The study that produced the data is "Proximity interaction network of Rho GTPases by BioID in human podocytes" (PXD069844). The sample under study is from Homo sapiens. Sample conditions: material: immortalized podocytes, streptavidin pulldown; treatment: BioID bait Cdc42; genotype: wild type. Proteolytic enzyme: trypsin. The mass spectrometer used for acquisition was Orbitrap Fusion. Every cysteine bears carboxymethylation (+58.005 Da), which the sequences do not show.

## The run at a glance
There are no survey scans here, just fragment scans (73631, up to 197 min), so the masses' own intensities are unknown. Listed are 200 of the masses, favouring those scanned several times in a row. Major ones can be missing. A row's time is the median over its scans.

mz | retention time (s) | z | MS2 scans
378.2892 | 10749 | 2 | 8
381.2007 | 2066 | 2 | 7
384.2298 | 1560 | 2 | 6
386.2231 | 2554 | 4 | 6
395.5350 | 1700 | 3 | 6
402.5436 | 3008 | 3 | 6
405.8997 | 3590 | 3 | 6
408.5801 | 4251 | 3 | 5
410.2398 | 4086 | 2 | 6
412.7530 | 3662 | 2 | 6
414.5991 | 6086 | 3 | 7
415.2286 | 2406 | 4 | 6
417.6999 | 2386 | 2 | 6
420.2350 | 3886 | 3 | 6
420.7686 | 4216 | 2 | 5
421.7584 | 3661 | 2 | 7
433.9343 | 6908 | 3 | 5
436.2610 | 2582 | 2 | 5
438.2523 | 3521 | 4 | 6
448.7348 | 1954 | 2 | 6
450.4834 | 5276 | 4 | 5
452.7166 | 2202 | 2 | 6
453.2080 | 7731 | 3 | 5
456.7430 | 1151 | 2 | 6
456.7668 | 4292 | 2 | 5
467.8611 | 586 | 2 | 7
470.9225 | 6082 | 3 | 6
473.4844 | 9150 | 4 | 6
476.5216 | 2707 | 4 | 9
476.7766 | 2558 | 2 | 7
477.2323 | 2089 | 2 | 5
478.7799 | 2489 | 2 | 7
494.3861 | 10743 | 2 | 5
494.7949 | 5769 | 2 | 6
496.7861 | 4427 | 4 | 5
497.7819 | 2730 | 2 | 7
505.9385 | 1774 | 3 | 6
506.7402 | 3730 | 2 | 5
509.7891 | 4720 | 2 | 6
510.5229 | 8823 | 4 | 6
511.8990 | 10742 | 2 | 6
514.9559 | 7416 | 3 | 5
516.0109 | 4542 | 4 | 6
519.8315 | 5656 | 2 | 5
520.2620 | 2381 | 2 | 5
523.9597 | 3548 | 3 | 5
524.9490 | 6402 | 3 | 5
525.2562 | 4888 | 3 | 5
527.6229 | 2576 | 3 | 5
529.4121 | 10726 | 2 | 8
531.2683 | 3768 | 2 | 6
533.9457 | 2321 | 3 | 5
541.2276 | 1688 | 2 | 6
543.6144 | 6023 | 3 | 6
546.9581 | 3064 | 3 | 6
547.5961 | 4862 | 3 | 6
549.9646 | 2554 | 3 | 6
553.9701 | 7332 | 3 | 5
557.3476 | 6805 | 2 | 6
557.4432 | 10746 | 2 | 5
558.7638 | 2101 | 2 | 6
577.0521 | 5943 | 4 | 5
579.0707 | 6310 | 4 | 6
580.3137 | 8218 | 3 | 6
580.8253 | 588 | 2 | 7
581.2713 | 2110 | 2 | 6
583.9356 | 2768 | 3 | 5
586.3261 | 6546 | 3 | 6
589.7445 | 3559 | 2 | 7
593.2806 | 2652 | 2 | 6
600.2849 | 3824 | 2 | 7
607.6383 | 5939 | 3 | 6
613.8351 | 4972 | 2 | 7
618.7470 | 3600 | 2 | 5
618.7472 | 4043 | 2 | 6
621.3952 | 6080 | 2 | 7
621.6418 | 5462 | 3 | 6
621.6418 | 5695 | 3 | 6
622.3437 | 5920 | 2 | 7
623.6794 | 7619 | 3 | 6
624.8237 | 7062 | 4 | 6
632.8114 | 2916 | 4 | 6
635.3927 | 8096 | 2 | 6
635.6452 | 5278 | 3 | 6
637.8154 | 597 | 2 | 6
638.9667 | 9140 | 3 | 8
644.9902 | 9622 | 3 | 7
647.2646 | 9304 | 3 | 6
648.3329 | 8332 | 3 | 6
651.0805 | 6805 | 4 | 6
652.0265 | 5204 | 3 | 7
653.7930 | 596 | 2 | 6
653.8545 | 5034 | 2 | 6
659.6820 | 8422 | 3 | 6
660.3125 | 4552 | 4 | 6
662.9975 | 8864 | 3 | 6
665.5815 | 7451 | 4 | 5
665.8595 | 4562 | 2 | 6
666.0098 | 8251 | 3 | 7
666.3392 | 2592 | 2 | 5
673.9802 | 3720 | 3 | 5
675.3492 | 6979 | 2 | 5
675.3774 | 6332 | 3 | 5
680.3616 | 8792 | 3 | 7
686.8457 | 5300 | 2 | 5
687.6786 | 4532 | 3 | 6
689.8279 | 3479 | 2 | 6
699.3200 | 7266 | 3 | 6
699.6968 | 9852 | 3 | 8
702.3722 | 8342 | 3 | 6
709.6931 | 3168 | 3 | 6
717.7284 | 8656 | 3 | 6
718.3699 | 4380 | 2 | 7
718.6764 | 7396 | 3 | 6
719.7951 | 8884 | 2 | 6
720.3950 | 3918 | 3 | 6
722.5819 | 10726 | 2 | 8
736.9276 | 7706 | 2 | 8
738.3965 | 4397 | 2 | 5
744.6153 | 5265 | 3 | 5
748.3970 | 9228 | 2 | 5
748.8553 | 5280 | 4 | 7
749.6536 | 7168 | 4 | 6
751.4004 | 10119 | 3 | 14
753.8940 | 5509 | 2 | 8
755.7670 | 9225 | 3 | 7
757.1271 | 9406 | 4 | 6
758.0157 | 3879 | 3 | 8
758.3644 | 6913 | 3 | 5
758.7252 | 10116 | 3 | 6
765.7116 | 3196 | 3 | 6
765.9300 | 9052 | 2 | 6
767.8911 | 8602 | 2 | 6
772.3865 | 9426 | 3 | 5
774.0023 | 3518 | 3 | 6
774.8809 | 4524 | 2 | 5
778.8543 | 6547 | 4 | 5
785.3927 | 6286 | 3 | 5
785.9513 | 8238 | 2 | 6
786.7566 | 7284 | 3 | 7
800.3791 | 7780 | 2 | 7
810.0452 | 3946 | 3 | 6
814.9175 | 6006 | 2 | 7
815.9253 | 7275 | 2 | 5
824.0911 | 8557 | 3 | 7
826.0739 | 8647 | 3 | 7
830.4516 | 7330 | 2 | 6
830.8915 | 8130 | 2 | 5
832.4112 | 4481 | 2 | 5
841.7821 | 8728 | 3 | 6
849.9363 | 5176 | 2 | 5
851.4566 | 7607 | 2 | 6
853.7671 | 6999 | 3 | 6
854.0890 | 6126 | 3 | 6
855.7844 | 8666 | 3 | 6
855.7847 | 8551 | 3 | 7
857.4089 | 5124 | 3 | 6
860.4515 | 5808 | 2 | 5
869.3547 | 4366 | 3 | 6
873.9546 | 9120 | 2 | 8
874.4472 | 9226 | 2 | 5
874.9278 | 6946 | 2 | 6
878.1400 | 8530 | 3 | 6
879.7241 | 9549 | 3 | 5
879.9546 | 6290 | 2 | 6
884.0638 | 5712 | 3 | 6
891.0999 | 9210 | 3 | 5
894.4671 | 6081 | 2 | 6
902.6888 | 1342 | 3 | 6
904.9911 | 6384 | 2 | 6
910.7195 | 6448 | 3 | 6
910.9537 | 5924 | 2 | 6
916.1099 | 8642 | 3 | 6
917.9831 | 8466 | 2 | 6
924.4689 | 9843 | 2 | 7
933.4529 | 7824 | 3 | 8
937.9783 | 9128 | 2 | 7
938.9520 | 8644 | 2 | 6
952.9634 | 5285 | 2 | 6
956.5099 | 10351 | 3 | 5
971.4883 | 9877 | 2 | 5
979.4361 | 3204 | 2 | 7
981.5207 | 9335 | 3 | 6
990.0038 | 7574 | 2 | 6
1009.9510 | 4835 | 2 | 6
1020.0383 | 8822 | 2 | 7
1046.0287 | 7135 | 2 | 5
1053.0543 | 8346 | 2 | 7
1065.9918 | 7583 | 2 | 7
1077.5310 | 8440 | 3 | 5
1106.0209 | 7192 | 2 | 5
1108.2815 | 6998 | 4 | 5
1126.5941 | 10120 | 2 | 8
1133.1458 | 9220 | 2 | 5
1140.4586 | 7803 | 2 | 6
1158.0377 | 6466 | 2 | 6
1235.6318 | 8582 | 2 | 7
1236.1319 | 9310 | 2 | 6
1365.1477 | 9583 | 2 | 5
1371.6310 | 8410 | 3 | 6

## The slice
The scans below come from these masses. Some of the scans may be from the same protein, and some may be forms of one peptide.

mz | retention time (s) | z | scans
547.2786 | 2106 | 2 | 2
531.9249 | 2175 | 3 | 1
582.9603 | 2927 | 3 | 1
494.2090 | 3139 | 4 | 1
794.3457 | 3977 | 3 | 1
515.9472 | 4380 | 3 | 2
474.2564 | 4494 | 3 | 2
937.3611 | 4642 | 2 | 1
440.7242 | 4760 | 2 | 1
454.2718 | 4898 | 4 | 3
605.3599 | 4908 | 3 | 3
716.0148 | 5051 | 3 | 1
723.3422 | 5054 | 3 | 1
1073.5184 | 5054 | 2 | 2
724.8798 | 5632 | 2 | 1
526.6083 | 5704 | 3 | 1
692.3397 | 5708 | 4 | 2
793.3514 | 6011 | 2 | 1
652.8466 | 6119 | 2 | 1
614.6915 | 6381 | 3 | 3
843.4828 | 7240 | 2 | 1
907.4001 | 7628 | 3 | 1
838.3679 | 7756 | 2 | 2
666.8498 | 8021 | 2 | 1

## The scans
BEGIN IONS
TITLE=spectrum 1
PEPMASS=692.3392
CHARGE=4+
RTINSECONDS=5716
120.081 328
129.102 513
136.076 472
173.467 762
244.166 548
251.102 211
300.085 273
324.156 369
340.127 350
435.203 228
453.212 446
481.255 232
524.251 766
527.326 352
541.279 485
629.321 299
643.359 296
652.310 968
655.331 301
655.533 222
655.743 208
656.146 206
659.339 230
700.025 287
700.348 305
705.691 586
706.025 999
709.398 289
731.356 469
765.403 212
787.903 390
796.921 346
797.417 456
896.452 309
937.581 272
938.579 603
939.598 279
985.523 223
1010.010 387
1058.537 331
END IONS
Putative peptide: [+27.9949]-SHSLAQPPEFDSGVETFSIHAEKPK, toss-up
Protein: Tight junction protein 1 (TJP1, Q07157), if the peptide is right
Marked peaks: {"immonium F": 120.081, "y1-H2O+": 129.102, "y2+": 244.166, "int(PPE)": 324.156, "b3+": 340.127, "b4-H2O+": 435.203, "b4+": 453.212, "b5+": 524.251, "y23++++": 629.321, "b6+": 652.310, "y19+++": 705.691, "y19+++ isotope": 706.025, "y6+": 709.398, "b7-H2O+": 731.356, "y14++": 765.403, "y16++": 896.452}

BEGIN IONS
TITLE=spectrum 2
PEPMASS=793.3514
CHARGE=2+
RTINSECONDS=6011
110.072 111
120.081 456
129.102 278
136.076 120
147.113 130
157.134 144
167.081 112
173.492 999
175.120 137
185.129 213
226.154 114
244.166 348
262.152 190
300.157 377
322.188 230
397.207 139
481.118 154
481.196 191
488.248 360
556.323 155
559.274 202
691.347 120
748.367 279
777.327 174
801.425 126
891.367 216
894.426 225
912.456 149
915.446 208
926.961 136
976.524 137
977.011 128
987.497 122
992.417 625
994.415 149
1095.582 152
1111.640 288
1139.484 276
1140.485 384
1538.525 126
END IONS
Putative peptide: LADFFTNCQPESR, near certain
Protein: GDNF family receptor alpha-1 (GFRA1, P56159)
Marked peaks: {"immonium F": 120.081, "a2+": 157.134, "y1+": 175.120, "b2+": 185.129, "y2+": 262.152, "b3+": 300.157, "y4+": 488.248, "y6+": 777.327, "y7+": 891.367, "y8+": 992.417, "y9+": 1139.484, "y9+ isotope": 1140.485}

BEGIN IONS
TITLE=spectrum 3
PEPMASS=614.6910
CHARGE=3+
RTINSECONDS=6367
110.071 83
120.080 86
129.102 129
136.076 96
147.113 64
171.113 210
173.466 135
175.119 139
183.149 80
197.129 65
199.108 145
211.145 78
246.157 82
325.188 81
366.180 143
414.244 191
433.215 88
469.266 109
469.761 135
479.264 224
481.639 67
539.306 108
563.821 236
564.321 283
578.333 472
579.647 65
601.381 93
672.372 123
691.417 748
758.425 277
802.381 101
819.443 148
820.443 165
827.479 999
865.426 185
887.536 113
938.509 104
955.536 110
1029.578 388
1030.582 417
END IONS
Putative peptide: [+27.9949]-ISHLVLPVQPENALKR, toss-up; alternatively IS[+27.9949]HLVLPVQPENALKR, long shot
Too few site-determining ions to place the modification firmly.
Protein: Torsin-1A-interacting protein 1 (TOR1AIP1, Q5JTV8), if the peptide is right
Marked peaks (first sequence): {"immonium H": 110.071, "y1+": 175.119, "int(LP-CO)": 183.149, "int(PV)": 197.129, "int(LP)": 211.145, "int(PVQ)": 325.188, "b3+": 366.180, "y7++": 414.244, "y8-H2O++": 469.266, "y8-NH3++": 469.761, "b4+": 479.264, "b5+": 578.333, "y5+": 601.381, "b6+": 691.417, "y7+": 827.479, "b8+": 887.536, "y8-NH3+": 938.509, "y8+": 955.536}

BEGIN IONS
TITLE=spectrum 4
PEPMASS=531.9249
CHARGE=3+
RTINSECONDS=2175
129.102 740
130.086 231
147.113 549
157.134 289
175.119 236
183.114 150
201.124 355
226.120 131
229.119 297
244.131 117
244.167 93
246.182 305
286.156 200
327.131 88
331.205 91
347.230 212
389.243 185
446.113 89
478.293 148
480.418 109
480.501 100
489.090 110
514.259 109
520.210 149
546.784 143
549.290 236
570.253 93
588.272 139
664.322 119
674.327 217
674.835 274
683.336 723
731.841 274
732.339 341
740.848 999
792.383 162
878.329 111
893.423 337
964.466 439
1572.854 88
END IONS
Putative peptide: IDGTDKATQDSDTVK, near certain
Protein: Torsin-1A-interacting protein 1 (TOR1AIP1, Q5JTV8)
Marked peaks: {"y1-H2O+": 129.102, "y1-NH3+": 130.086, "y1+": 147.113, "a2+": 201.124, "b2+": 229.119, "int(DK)": 244.131, "y2+": 246.182, "y3+": 347.230, "y10++": 546.784, "y5+": 549.290, "y6+": 664.322, "y13-H2O++": 674.327, "y13++": 683.336, "y14-H2O++": 731.841, "y14-NH3++": 732.339, "y14++": 740.848, "y7+": 792.383, "y8+": 893.423, "y9+": 964.466}

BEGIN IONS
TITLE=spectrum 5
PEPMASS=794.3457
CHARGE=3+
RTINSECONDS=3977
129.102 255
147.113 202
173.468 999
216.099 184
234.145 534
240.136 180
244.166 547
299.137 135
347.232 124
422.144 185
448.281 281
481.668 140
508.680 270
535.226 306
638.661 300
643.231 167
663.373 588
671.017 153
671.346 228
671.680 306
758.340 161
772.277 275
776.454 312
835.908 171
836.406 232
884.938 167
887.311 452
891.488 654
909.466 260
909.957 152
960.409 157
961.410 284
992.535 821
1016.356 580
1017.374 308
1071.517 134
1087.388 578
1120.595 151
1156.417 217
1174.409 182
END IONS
Putative peptide: DSHSSEEDEASSQTDLSQTISK, near certain
Protein: Torsin-1A-interacting protein 1 (TOR1AIP1, Q5JTV8)
Marked peaks: {"y1-H2O+": 129.102, "y1+": 147.113, "int(SQ)": 216.099, "y2+": 234.145, "y3+": 347.232, "y4+": 448.281, "b9++": 508.680, "b6+": 643.231, "y6+": 663.373, "b7+": 772.277, "y7+": 776.454, "b8+": 887.311, "y8+": 891.488, "y9+": 992.535, "b9+": 1016.356, "b10+": 1087.388, "y10+": 1120.595, "b11-H2O+": 1156.417, "b11+": 1174.409}

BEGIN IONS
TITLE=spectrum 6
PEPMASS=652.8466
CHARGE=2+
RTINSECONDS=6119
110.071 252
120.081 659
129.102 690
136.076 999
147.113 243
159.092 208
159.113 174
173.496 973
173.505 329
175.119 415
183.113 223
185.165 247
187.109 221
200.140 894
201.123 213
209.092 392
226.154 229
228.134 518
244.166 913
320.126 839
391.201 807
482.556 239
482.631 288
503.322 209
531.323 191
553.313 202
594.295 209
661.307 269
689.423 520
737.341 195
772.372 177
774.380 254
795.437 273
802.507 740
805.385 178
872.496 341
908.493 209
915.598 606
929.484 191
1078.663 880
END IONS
Putative peptide: [+27.9949]-YQINNISTVPK, very likely
Protein: Tight junction protein 1 (TJP1, Q07157)
Marked peaks: {"y1-H2O+": 129.102, "immonium Y": 136.076, "y1+": 147.113, "y2-H2O+": 226.154, "y2+": 244.166, "b2+": 320.126, "y5+": 531.323, "b5+": 661.307, "b6+": 774.380, "y8+": 872.496}

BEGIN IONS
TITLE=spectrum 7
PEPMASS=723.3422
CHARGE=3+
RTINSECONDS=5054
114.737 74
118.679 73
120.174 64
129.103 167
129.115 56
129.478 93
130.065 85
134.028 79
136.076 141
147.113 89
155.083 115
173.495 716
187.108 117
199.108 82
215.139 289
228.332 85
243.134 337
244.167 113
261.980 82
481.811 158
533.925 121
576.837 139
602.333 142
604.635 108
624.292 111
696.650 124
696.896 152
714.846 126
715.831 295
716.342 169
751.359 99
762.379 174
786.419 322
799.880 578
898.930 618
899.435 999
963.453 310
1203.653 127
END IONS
Putative peptide: LEEPTPAPSTSYSPQADSLR and a sodium ion in place of a proton (+21.982 Da), position not fixed by the fragments, toss-up
Protein: Tight junction protein 1 (TJP1, Q07157), if the peptide is right
Marked peaks: {"immonium R": 129.115, "immonium Y": 136.076, "a2+": 215.139, "b2+": 243.134, "y13++": 715.831, "y14++": 751.359, "y15++": 799.880, "y17++": 898.930, "y17++ isotope": 899.435, "y18++": 963.453}

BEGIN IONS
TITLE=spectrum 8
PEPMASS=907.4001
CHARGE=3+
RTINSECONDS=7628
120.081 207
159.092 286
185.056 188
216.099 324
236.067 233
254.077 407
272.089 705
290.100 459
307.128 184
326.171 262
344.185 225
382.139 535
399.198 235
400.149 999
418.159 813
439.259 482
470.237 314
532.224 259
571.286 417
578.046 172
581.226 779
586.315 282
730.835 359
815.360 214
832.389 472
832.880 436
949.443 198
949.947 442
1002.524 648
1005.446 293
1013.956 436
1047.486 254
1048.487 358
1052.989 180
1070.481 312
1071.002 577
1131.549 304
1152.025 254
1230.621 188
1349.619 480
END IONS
Putative peptide: [+27.9949]-SSSQYIESFWQSSQSQNFTAHDK, very likely
Protein: Torsin-1A-interacting protein 1 (TOR1AIP1, Q5JTV8)
Marked peaks: {"immonium F": 120.081, "immonium W": 159.092, "b2-H2O+": 185.056, "int(SQ)": 216.099, "b3-H2O+": 272.089, "b3+": 290.100, "y3+": 399.198, "b4-H2O+": 400.149, "b4+": 418.159, "y4+": 470.237, "y5+": 571.286, "b5+": 581.226, "y13-NH3++": 730.835, "y7-NH3+": 815.360, "y7+": 832.389, "y16++": 949.443, "y16++ isotope": 949.947, "y17-NH3++": 1005.446, "y17++": 1013.956, "y9+": 1047.486, "y18++": 1070.481, "y19++": 1152.025, "y12+": 1349.619}

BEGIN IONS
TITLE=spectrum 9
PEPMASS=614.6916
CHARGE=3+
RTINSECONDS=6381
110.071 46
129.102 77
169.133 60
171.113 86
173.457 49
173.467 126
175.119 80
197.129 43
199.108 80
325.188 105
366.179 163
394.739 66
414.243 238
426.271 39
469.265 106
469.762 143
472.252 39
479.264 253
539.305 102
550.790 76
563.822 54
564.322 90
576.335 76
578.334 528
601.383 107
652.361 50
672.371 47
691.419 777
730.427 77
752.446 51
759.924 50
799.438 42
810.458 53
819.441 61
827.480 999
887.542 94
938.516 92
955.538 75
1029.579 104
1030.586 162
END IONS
Putative peptide: [+27.9949]-ISHLVLPVQPENALKR, likely; alternatively IS[+27.9949]HLVLPVQPENALKR, long shot
Too few site-determining ions to place the modification firmly.
Protein: Torsin-1A-interacting protein 1 (TOR1AIP1, Q5JTV8)
Marked peaks (first sequence): {"immonium H": 110.071, "int(PV-CO)": 169.133, "y1+": 175.119, "int(PV)": 197.129, "int(PVQ)": 325.188, "b3+": 366.179, "b7++": 394.739, "y7++": 414.243, "y8-H2O++": 469.265, "y8-NH3++": 469.762, "b4+": 479.264, "y10++": 576.335, "b5+": 578.334, "y5+": 601.383, "b6+": 691.419, "y6+": 730.427, "y7-NH3+": 810.458, "y7+": 827.480, "b8+": 887.542, "y8-NH3+": 938.516, "y8+": 955.538}

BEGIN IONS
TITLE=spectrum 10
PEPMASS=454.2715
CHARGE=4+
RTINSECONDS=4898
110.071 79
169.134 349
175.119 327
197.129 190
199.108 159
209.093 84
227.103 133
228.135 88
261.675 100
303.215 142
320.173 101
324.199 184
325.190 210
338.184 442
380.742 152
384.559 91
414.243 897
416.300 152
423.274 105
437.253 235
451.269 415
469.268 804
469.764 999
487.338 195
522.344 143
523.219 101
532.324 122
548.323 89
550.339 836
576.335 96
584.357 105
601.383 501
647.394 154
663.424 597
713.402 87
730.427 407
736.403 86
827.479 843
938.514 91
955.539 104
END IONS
Putative peptide: ISHLVLPVQPENALKR, near certain
Protein: Torsin-1A-interacting protein 1 (TOR1AIP1, Q5JTV8)
Marked peaks: {"immonium H": 110.071, "int(PV-CO)": 169.134, "y1+": 175.119, "int(PV)": 197.129, "int(PE-CO)": 199.108, "int(PE-H2O)": 209.093, "int(PE)": 227.103, "int(VQ)": 228.135, "y2+": 303.215, "b3-H2O+": 320.173, "int(PVQ)": 325.190, "b3+": 338.184, "b7++": 380.742, "y10+++": 384.559, "y7++": 414.243, "y3+": 416.300, "a4+": 423.274, "int(SHLV)": 437.253, "b4+": 451.269, "y8-H2O++": 469.268, "y8-NH3++": 469.764, "y4+": 487.338, "a5+": 522.344, "b5-H2O+": 532.324, "b5+": 550.339, "y10++": 576.335, "y5-NH3+": 584.357, "y5+": 601.383, "b6+": 663.424, "y6-NH3+": 713.402, "y6+": 730.427, "y7+": 827.479, "y8-NH3+": 938.514, "y8+": 955.539}

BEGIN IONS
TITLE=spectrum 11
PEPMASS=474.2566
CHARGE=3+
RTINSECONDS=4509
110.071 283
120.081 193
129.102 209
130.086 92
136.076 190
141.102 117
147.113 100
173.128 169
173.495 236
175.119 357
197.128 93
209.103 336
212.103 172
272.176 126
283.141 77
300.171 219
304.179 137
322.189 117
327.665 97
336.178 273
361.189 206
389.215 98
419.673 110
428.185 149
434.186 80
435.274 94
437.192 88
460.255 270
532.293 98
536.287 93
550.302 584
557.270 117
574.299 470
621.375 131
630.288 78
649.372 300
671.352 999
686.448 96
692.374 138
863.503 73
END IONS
Putative peptide: HALLDVTPNAVDR, near certain
Protein: Tight junction protein 1 (TJP1, Q07157)
Marked peaks: {"immonium H": 110.071, "y1+": 175.119, "b2+": 209.103, "int(PN)": 212.103, "int(PNA)": 283.141, "b3-H2O+": 304.179, "b3+": 322.189, "y6-NH3++": 327.665, "y6++": 336.178, "y3+": 389.215, "b4+": 435.274, "y4+": 460.255, "b5-H2O+": 532.293, "b5+": 550.302, "y5-NH3+": 557.270, "y5+": 574.299, "a6+": 621.375, "b6+": 649.372, "y6+": 671.352}

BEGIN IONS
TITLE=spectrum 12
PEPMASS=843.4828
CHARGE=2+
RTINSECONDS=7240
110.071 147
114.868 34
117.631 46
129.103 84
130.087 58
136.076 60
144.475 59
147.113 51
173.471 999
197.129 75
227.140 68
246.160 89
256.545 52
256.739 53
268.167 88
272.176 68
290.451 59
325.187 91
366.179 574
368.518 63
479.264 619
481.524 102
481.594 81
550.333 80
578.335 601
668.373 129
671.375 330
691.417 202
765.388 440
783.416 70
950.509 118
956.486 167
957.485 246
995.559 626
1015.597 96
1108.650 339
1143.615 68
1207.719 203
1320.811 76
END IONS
Putative peptide: [+27.9949]-ISHLVLPVQPENALK, long shot; alternatively IS[+27.9949]HLVLPVQPENALK, long shot
Too few site-determining ions to place the modification firmly.
Protein: Torsin-1A-interacting protein 1 (TOR1AIP1, Q5JTV8), if the peptide is right
Marked peaks (first sequence): {"immonium H": 110.071, "y1-H2O+": 129.103, "y1-NH3+": 130.087, "y1+": 147.113, "int(PV)": 197.129, "int(PVQ)": 325.187, "b3+": 366.179, "b4+": 479.264, "b5+": 578.335, "y6+": 671.375, "b6+": 691.417, "y9+": 995.559, "b9+": 1015.597, "y10+": 1108.650, "y11+": 1207.719, "y12+": 1320.811}

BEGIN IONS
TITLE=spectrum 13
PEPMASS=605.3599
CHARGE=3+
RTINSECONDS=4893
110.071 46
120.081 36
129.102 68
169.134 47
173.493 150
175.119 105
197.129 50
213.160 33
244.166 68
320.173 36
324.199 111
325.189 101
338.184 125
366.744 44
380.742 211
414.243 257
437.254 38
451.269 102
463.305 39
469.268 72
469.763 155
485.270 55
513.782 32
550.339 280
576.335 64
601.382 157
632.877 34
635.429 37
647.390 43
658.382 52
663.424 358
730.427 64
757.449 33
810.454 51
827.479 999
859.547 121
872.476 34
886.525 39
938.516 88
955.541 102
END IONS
Same neutral mass as scan 10, at another charge and at about the same time. Recurring here: scan 10's b7++, y1+, y5+, y6+, y7+, y7++, y8+ and y10++.
Putative peptide: ISHLVLPVQPENALKR, near certain
Protein: Torsin-1A-interacting protein 1 (TOR1AIP1, Q5JTV8)
Marked peaks: {"immonium H": 110.071, "int(PV-CO)": 169.134, "y1+": 175.119, "int(PV)": 197.129, "int(LV)": 213.160, "b3-H2O+": 320.173, "int(PVQ)": 325.189, "b3+": 338.184, "b7++": 380.742, "y7++": 414.243, "int(SHLV)": 437.254, "b4+": 451.269, "int(HLVL)": 463.305, "y8-H2O++": 469.268, "y8-NH3++": 469.763, "b5+": 550.339, "y10++": 576.335, "y5+": 601.382, "y11++": 632.877, "a6+": 635.429, "b6+": 663.424, "y6+": 730.427, "y7-NH3+": 810.454, "y7+": 827.479, "b8+": 859.547, "y8-NH3+": 938.516, "y8+": 955.541}

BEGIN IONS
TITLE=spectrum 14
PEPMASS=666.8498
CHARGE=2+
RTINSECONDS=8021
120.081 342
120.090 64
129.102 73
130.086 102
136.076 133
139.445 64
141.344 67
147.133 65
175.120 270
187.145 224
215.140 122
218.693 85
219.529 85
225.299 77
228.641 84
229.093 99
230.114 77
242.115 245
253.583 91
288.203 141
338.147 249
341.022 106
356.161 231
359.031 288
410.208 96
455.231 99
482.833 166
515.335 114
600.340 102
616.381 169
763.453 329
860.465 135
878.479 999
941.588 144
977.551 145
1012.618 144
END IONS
Putative peptide: [+27.9949]-VNNVDFTNIIR, very likely
Protein: Tight junction protein 1 (TJP1, Q07157)
Marked peaks: {"immonium F": 120.081, "y1+": 175.120, "int(NN)": 229.093, "b2+": 242.115, "y2+": 288.203, "b3-H2O+": 338.147, "b3+": 356.161, "b4+": 455.231, "y4+": 515.335, "y5+": 616.381, "y6+": 763.453, "y7-H2O+": 860.465, "y7+": 878.479, "y8+": 977.551}

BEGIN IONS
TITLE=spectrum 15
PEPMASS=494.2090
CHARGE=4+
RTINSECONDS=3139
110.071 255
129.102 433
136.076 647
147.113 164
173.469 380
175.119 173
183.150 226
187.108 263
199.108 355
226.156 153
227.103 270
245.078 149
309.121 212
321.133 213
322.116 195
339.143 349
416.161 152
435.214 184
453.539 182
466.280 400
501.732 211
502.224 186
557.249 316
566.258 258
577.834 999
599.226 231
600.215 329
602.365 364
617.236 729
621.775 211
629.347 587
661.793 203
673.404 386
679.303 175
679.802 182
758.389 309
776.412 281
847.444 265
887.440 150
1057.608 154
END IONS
Putative peptide: SNHYDPEEDEEYYRK, near certain
Protein: Tight junction protein 1 (TJP1, Q07157)
Marked peaks: {"immonium H": 110.071, "y1-H2O+": 129.102, "immonium Y": 136.076, "y1+": 147.113, "int(PE-CO)": 199.108, "int(PE)": 227.103, "int(ED)": 245.078, "b5++": 309.121, "b3-H2O+": 321.133, "b3-NH3+": 322.116, "b3+": 339.143, "int(HYD)": 416.161, "y6-H2O++": 435.214, "y3+": 466.280, "y7++": 501.732, "y8-H2O++": 557.249, "y8++": 566.258, "b5-H2O+": 599.226, "b5-NH3+": 600.215, "b5+": 617.236, "y9-H2O++": 621.775, "y4+": 629.347, "y10++": 679.303, "y10++ isotope": 679.802, "y5+": 758.389, "y6+": 887.440}

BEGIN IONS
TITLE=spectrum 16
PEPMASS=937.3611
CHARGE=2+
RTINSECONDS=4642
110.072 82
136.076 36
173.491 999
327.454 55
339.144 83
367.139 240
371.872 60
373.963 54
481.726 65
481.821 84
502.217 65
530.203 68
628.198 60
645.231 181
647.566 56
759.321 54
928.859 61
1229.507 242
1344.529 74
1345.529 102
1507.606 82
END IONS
Putative peptide: [+27.9949]-SNHYDPEEDEEYYR, long shot; alternatively S[+27.9949]NHYDPEEDEEYYR, long shot
Too few site-determining ions to place the modification firmly.
Protein: Tight junction protein 1 (TJP1, Q07157), if the peptide is right
Marked peaks (first sequence): {"immonium H": 110.072, "immonium Y": 136.076, "a3+": 339.144, "b3+": 367.139, "b4+": 530.203, "b5-NH3+": 628.198, "b5+": 645.231, "precursor-NH3++": 928.859, "y9+": 1229.507, "y10+": 1344.529, "y10+ isotope": 1345.529, "y11+": 1507.606}

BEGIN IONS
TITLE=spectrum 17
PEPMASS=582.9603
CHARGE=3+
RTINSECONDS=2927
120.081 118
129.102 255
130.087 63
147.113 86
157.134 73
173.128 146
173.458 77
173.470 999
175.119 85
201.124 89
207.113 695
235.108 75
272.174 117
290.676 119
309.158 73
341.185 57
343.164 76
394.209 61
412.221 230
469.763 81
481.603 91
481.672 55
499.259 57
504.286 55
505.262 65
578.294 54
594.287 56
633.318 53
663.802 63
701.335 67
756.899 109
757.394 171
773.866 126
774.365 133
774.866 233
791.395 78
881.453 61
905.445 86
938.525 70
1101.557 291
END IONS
Putative peptide: SFPDKAPVNGTEQTQK, very likely
Protein: Tight junction protein 1 (TJP1, Q07157)
Marked peaks: {"immonium F": 120.081, "y1-H2O+": 129.102, "y1-NH3+": 130.087, "y1+": 147.113, "a2+": 207.113, "b2+": 235.108, "int(PDK)": 341.185, "int(PDKA)": 412.221, "y4+": 504.286, "y11-NH3++": 578.294, "y5+": 633.318, "y14++": 756.899, "y7-NH3+": 774.365, "y7+": 791.395, "y8+": 905.445, "y10+": 1101.557}

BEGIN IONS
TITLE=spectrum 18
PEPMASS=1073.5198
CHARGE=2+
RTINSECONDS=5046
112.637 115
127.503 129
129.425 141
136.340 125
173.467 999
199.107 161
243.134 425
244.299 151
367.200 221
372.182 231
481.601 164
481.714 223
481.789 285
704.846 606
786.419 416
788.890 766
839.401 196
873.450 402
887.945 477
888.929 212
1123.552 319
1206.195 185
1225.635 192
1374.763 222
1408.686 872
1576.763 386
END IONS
Putative peptide: LEEPTPAPSTSYSPQADSLR, very likely
Protein: Tight junction protein 1 (TJP1, Q07157)
Marked peaks: {"b2+": 243.134, "int(PTPA)": 367.200, "b3+": 372.182, "y13++": 704.846, "y7+": 786.419, "y15++": 788.890, "y8+": 873.450, "y17++": 887.945, "y10+": 1123.552, "y13+": 1408.686, "y15+": 1576.763}

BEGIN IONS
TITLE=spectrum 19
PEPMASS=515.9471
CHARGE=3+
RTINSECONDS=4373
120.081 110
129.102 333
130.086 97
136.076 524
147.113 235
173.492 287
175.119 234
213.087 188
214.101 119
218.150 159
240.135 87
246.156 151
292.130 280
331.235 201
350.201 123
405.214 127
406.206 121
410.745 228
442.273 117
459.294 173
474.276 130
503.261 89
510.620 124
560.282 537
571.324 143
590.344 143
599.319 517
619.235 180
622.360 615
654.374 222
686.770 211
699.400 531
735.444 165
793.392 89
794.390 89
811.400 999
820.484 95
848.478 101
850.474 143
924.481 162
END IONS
Putative peptide: LAREEPDIYQIAK, near certain
Protein: Tight junction protein 1 (TJP1, Q07157)
Marked peaks: {"y1-H2O+": 129.102, "y1-NH3+": 130.086, "immonium Y": 136.076, "y1+": 147.113, "int(PD)": 213.087, "y2+": 218.150, "int(YQ)": 292.130, "y3+": 331.235, "int(IYQ)": 405.214, "b7++": 406.206, "y4-NH3+": 442.273, "y4+": 459.294, "a5+": 571.324, "b5+": 599.319, "y5+": 622.360, "y6+": 735.444, "b7-H2O+": 793.392, "b7-H2O+ isotope": 794.390, "b7+": 811.400, "y7+": 850.474, "b8+": 924.481}

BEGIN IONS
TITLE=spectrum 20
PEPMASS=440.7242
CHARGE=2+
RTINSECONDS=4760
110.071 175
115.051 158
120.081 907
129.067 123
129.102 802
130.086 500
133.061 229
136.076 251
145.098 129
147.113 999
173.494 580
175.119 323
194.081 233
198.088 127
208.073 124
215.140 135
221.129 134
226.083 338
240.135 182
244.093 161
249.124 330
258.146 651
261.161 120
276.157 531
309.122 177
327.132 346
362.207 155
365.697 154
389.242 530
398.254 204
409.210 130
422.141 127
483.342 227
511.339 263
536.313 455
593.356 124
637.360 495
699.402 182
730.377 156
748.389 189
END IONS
Putative peptide: [+27.9949]-SQTFLEK, very likely
Protein: Torsin-1A-interacting protein 1 (TOR1AIP1, Q5JTV8)
Marked peaks: {"immonium F": 120.081, "y1-H2O+": 129.102, "y1-NH3+": 130.086, "y1+": 147.113, "int(TF-CO)": 221.129, "b2-H2O+": 226.083, "b2+": 244.093, "int(TF)": 249.124, "y2-H2O+": 258.146, "int(FL)": 261.161, "y2+": 276.157, "b3-H2O+": 327.132, "int(TFL)": 362.207, "y3+": 389.242, "y4+": 536.313, "y5+": 637.360, "y6-NH3+": 748.389}

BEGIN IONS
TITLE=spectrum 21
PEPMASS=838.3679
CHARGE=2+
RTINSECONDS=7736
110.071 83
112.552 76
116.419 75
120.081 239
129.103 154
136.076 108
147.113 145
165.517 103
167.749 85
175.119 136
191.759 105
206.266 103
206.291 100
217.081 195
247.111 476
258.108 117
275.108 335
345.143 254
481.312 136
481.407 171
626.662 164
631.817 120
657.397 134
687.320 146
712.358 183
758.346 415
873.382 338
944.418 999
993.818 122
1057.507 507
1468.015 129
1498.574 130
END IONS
Putative peptide: CLSEQIADAYS[+27.9949]SFR, toss-up; alternatively CLSEQIADAYSS[+27.9949]FR, toss-up
Too few site-determining ions to place the modification firmly.
Protein: Torsin-1A-interacting protein 1 (TOR1AIP1, Q5JTV8)
Marked peaks (first sequence): {"immonium F": 120.081, "immonium Y": 136.076, "y1+": 175.119, "a2+": 247.111, "int(EQ)": 258.108, "b2+": 275.108, "int(SEQ)": 345.143, "y5+": 687.320, "y6+": 758.346, "y7+": 873.382, "y8+": 944.418, "y9+": 1057.507}

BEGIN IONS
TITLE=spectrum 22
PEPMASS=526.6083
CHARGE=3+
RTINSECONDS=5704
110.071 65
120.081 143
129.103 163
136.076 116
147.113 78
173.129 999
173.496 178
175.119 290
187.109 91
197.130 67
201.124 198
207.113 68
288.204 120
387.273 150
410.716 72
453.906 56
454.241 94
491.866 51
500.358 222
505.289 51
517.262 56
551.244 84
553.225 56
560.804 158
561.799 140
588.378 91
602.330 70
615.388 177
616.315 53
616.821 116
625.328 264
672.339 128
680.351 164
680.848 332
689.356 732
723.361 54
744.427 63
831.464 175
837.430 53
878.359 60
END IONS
Putative peptide: SIQEAPVSEDLVIR with a sodium ion in place of a proton (+21.982 Da); the site is not settled, very likely
Protein: Torsin-1A-interacting protein 1 (TOR1AIP1, Q5JTV8)
Marked peaks: {"a2+": 173.129, "y1+": 175.119, "int(VS)": 187.109, "int(PV)": 197.130, "b2+": 201.124, "y2+": 288.204, "y3+": 387.273, "y4+": 500.358, "y9-H2O++": 505.289, "b5+": 551.244, "y5+": 615.388, "y11-H2O++": 616.315, "y11-NH3++": 616.821, "y11++": 625.328, "y12-H2O++": 680.351, "y12-NH3++": 680.848, "y12++": 689.356, "y6+": 744.427, "y7+": 831.464}

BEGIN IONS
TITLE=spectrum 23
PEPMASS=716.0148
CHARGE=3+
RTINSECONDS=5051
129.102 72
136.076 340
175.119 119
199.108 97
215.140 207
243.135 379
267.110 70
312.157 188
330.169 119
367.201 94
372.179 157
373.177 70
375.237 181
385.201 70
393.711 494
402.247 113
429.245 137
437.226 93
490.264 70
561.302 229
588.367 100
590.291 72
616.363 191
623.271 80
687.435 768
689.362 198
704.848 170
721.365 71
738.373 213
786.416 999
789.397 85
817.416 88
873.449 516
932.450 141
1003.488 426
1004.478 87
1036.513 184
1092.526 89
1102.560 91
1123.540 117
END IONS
The same neutral mass as scan 18, in a different charge state and at about the same time. Shared peaks include scan 18's b2+, b3+, y7+, y8+, y10+ and y13++.
Putative peptide: LEEPTPAPSTSYSPQADSLR, near certain
Protein: Tight junction protein 1 (TJP1, Q07157)
Marked peaks: {"immonium Y": 136.076, "y1+": 175.119, "int(PT)": 199.108, "a2+": 215.140, "b2+": 243.135, "int(PTPA)": 367.201, "b3+": 372.179, "int(PSTS)": 373.177, "y3+": 375.237, "y7-NH3++": 385.201, "y7++": 393.711, "y8++": 437.226, "y4+": 490.264, "y5+": 561.302, "int(PSTSYS)": 623.271, "y6+": 689.362, "y13++": 704.848, "b7+": 738.373, "y7+": 786.416, "b8-H2O+": 817.416, "y8+": 873.449, "y9+": 1036.513, "b11-H2O+": 1092.526, "y10+": 1123.540}

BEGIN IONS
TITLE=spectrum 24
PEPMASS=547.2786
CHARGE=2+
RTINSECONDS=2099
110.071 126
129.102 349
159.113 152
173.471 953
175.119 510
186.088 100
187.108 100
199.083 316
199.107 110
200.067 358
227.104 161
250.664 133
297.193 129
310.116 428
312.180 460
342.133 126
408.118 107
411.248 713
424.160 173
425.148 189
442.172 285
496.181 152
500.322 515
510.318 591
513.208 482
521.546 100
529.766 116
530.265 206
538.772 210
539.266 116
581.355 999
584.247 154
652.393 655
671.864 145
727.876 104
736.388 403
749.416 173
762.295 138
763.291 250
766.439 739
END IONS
Putative peptide: [+27.9949]-NGQNAAVVHR, very likely
Protein: Torsin-1A-interacting protein 1 (TOR1AIP1, Q5JTV8)
Marked peaks: {"immonium H": 110.071, "y1+": 175.119, "int(GQ)": 186.088, "b2+": 200.067, "b3-H2O+": 310.116, "y2+": 312.180, "y3+": 411.248, "b4-H2O+": 424.160, "b4-NH3+": 425.148, "b4+": 442.172, "b5-NH3+": 496.181, "y4+": 510.318, "b5+": 513.208, "precursor-NH3++": 538.772, "y5+": 581.355, "b6+": 584.247, "y6+": 652.393, "y7-NH3+": 749.416, "y7+": 766.439}

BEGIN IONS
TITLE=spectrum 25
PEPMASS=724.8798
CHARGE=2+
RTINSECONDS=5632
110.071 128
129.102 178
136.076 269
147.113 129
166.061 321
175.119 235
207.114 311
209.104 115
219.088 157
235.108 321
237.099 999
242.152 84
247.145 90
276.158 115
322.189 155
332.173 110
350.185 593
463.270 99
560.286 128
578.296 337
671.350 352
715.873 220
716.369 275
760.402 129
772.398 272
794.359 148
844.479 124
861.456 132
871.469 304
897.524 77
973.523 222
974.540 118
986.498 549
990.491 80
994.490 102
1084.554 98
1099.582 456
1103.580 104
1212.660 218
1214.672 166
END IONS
Relative to scan 11, this peptide measures about 28.00 Da heavier. Recurring here: that scan's y1+ and y6+. Shifted by that mass: scan 11's b2+ to 237.099, b3+ to 350.185, b4+ to 463.270, b5+ to 578.296.
Putative peptide: [+27.9949]-HALLDVTPNAVDR, very likely
Protein: Tight junction protein 1 (TJP1, Q07157)
Marked peaks: {"immonium H": 110.071, "b1+": 166.061, "y1+": 175.119, "a2+": 209.104, "b2-H2O+": 219.088, "b2+": 237.099, "a3+": 322.189, "b3-H2O+": 332.173, "b3+": 350.185, "b4+": 463.270, "b5-H2O+": 560.286, "b5+": 578.296, "y6+": 671.350, "precursor-H2O++": 715.873, "precursor-NH3++": 716.369, "b7-H2O+": 760.402, "y7+": 772.398, "y8+": 871.469, "y9+": 986.498, "y10+": 1099.582, "y11+": 1212.660}

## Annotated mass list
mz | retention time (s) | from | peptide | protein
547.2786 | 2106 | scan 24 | [+27.9949]-NGQNAAVVHR | TOR1AIP1
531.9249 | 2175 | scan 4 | IDGTDKATQDSDTVK | TOR1AIP1
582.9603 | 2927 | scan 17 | SFPDKAPVNGTEQTQK | TJP1
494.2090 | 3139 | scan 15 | SNHYDPEEDEEYYRK | TJP1
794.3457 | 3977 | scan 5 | DSHSSEEDEASSQTDLSQTISK | TOR1AIP1
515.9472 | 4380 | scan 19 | LAREEPDIYQIAK | TJP1
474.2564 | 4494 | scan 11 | HALLDVTPNAVDR | TJP1
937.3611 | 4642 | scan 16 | [+27.9949]-SNHYDPEEDEEYYR (only a guess) | TJP1, if the peptide is right
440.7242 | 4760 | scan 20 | [+27.9949]-SQTFLEK | TOR1AIP1
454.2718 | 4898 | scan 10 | ISHLVLPVQPENALKR | TOR1AIP1
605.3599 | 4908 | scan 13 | ISHLVLPVQPENALKR | TOR1AIP1
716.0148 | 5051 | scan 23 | LEEPTPAPSTSYSPQADSLR | TJP1
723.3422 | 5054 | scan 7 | LEEPTPAPSTSYSPQADSLR with a sodium ion in place of a proton (+21.982 Da); the site is not settled (only a guess) | TJP1, if the peptide is right
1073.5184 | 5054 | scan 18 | LEEPTPAPSTSYSPQADSLR | TJP1
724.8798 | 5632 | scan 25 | [+27.9949]-HALLDVTPNAVDR | TJP1
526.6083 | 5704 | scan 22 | SIQEAPVSEDLVIR with a sodium ion in place of a proton (+21.982 Da) (unlocalised) | TOR1AIP1
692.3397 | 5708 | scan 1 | [+27.9949]-SHSLAQPPEFDSGVETFSIHAEKPK (only a guess) | TJP1, if the peptide is right
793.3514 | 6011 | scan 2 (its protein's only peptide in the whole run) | LADFFTNCQPESR | GFRA1 (rests on one peptide)
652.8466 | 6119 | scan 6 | [+27.9949]-YQINNISTVPK | TJP1
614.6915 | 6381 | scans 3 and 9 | [+27.9949]-ISHLVLPVQPENALKR (site uncertain) | TOR1AIP1
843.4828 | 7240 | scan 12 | [+27.9949]-ISHLVLPVQPENALK (only a guess) | TOR1AIP1, if the peptide is right
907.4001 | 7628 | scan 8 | [+27.9949]-SSSQYIESFWQSSQSQNFTAHDK | TOR1AIP1
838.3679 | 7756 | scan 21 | CLSEQIADAYS[+27.9949]SFR (site uncertain) | TOR1AIP1
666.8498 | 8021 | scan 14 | [+27.9949]-VNNVDFTNIIR | TJP1

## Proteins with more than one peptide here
- Scans 4, 5, 8, 9, 10, 13, 20, 21, 22 and 24: 8 peptides of Torsin-1A-interacting protein 1 (TOR1AIP1, Q5JTV8). These scans cover residues 153-174, 179-192, 252-274, 390-396, 424-437, 444-458, 471-480 and 564-579 of its 583 residues. Scans 3 and 12 may belong here too.
- Scans 6, 11, 14, 15, 17, 18, 19, 23 and 25: 7 peptides of Tight junction protein 1 (TJP1, Q07157). These scans cover residues 470-480, 661-673, 703-715, 956-975, 1343-1357, 1503-1518 and 1602-1612 of its 1748 residues. Scans 1, 7 and 16 may belong here too.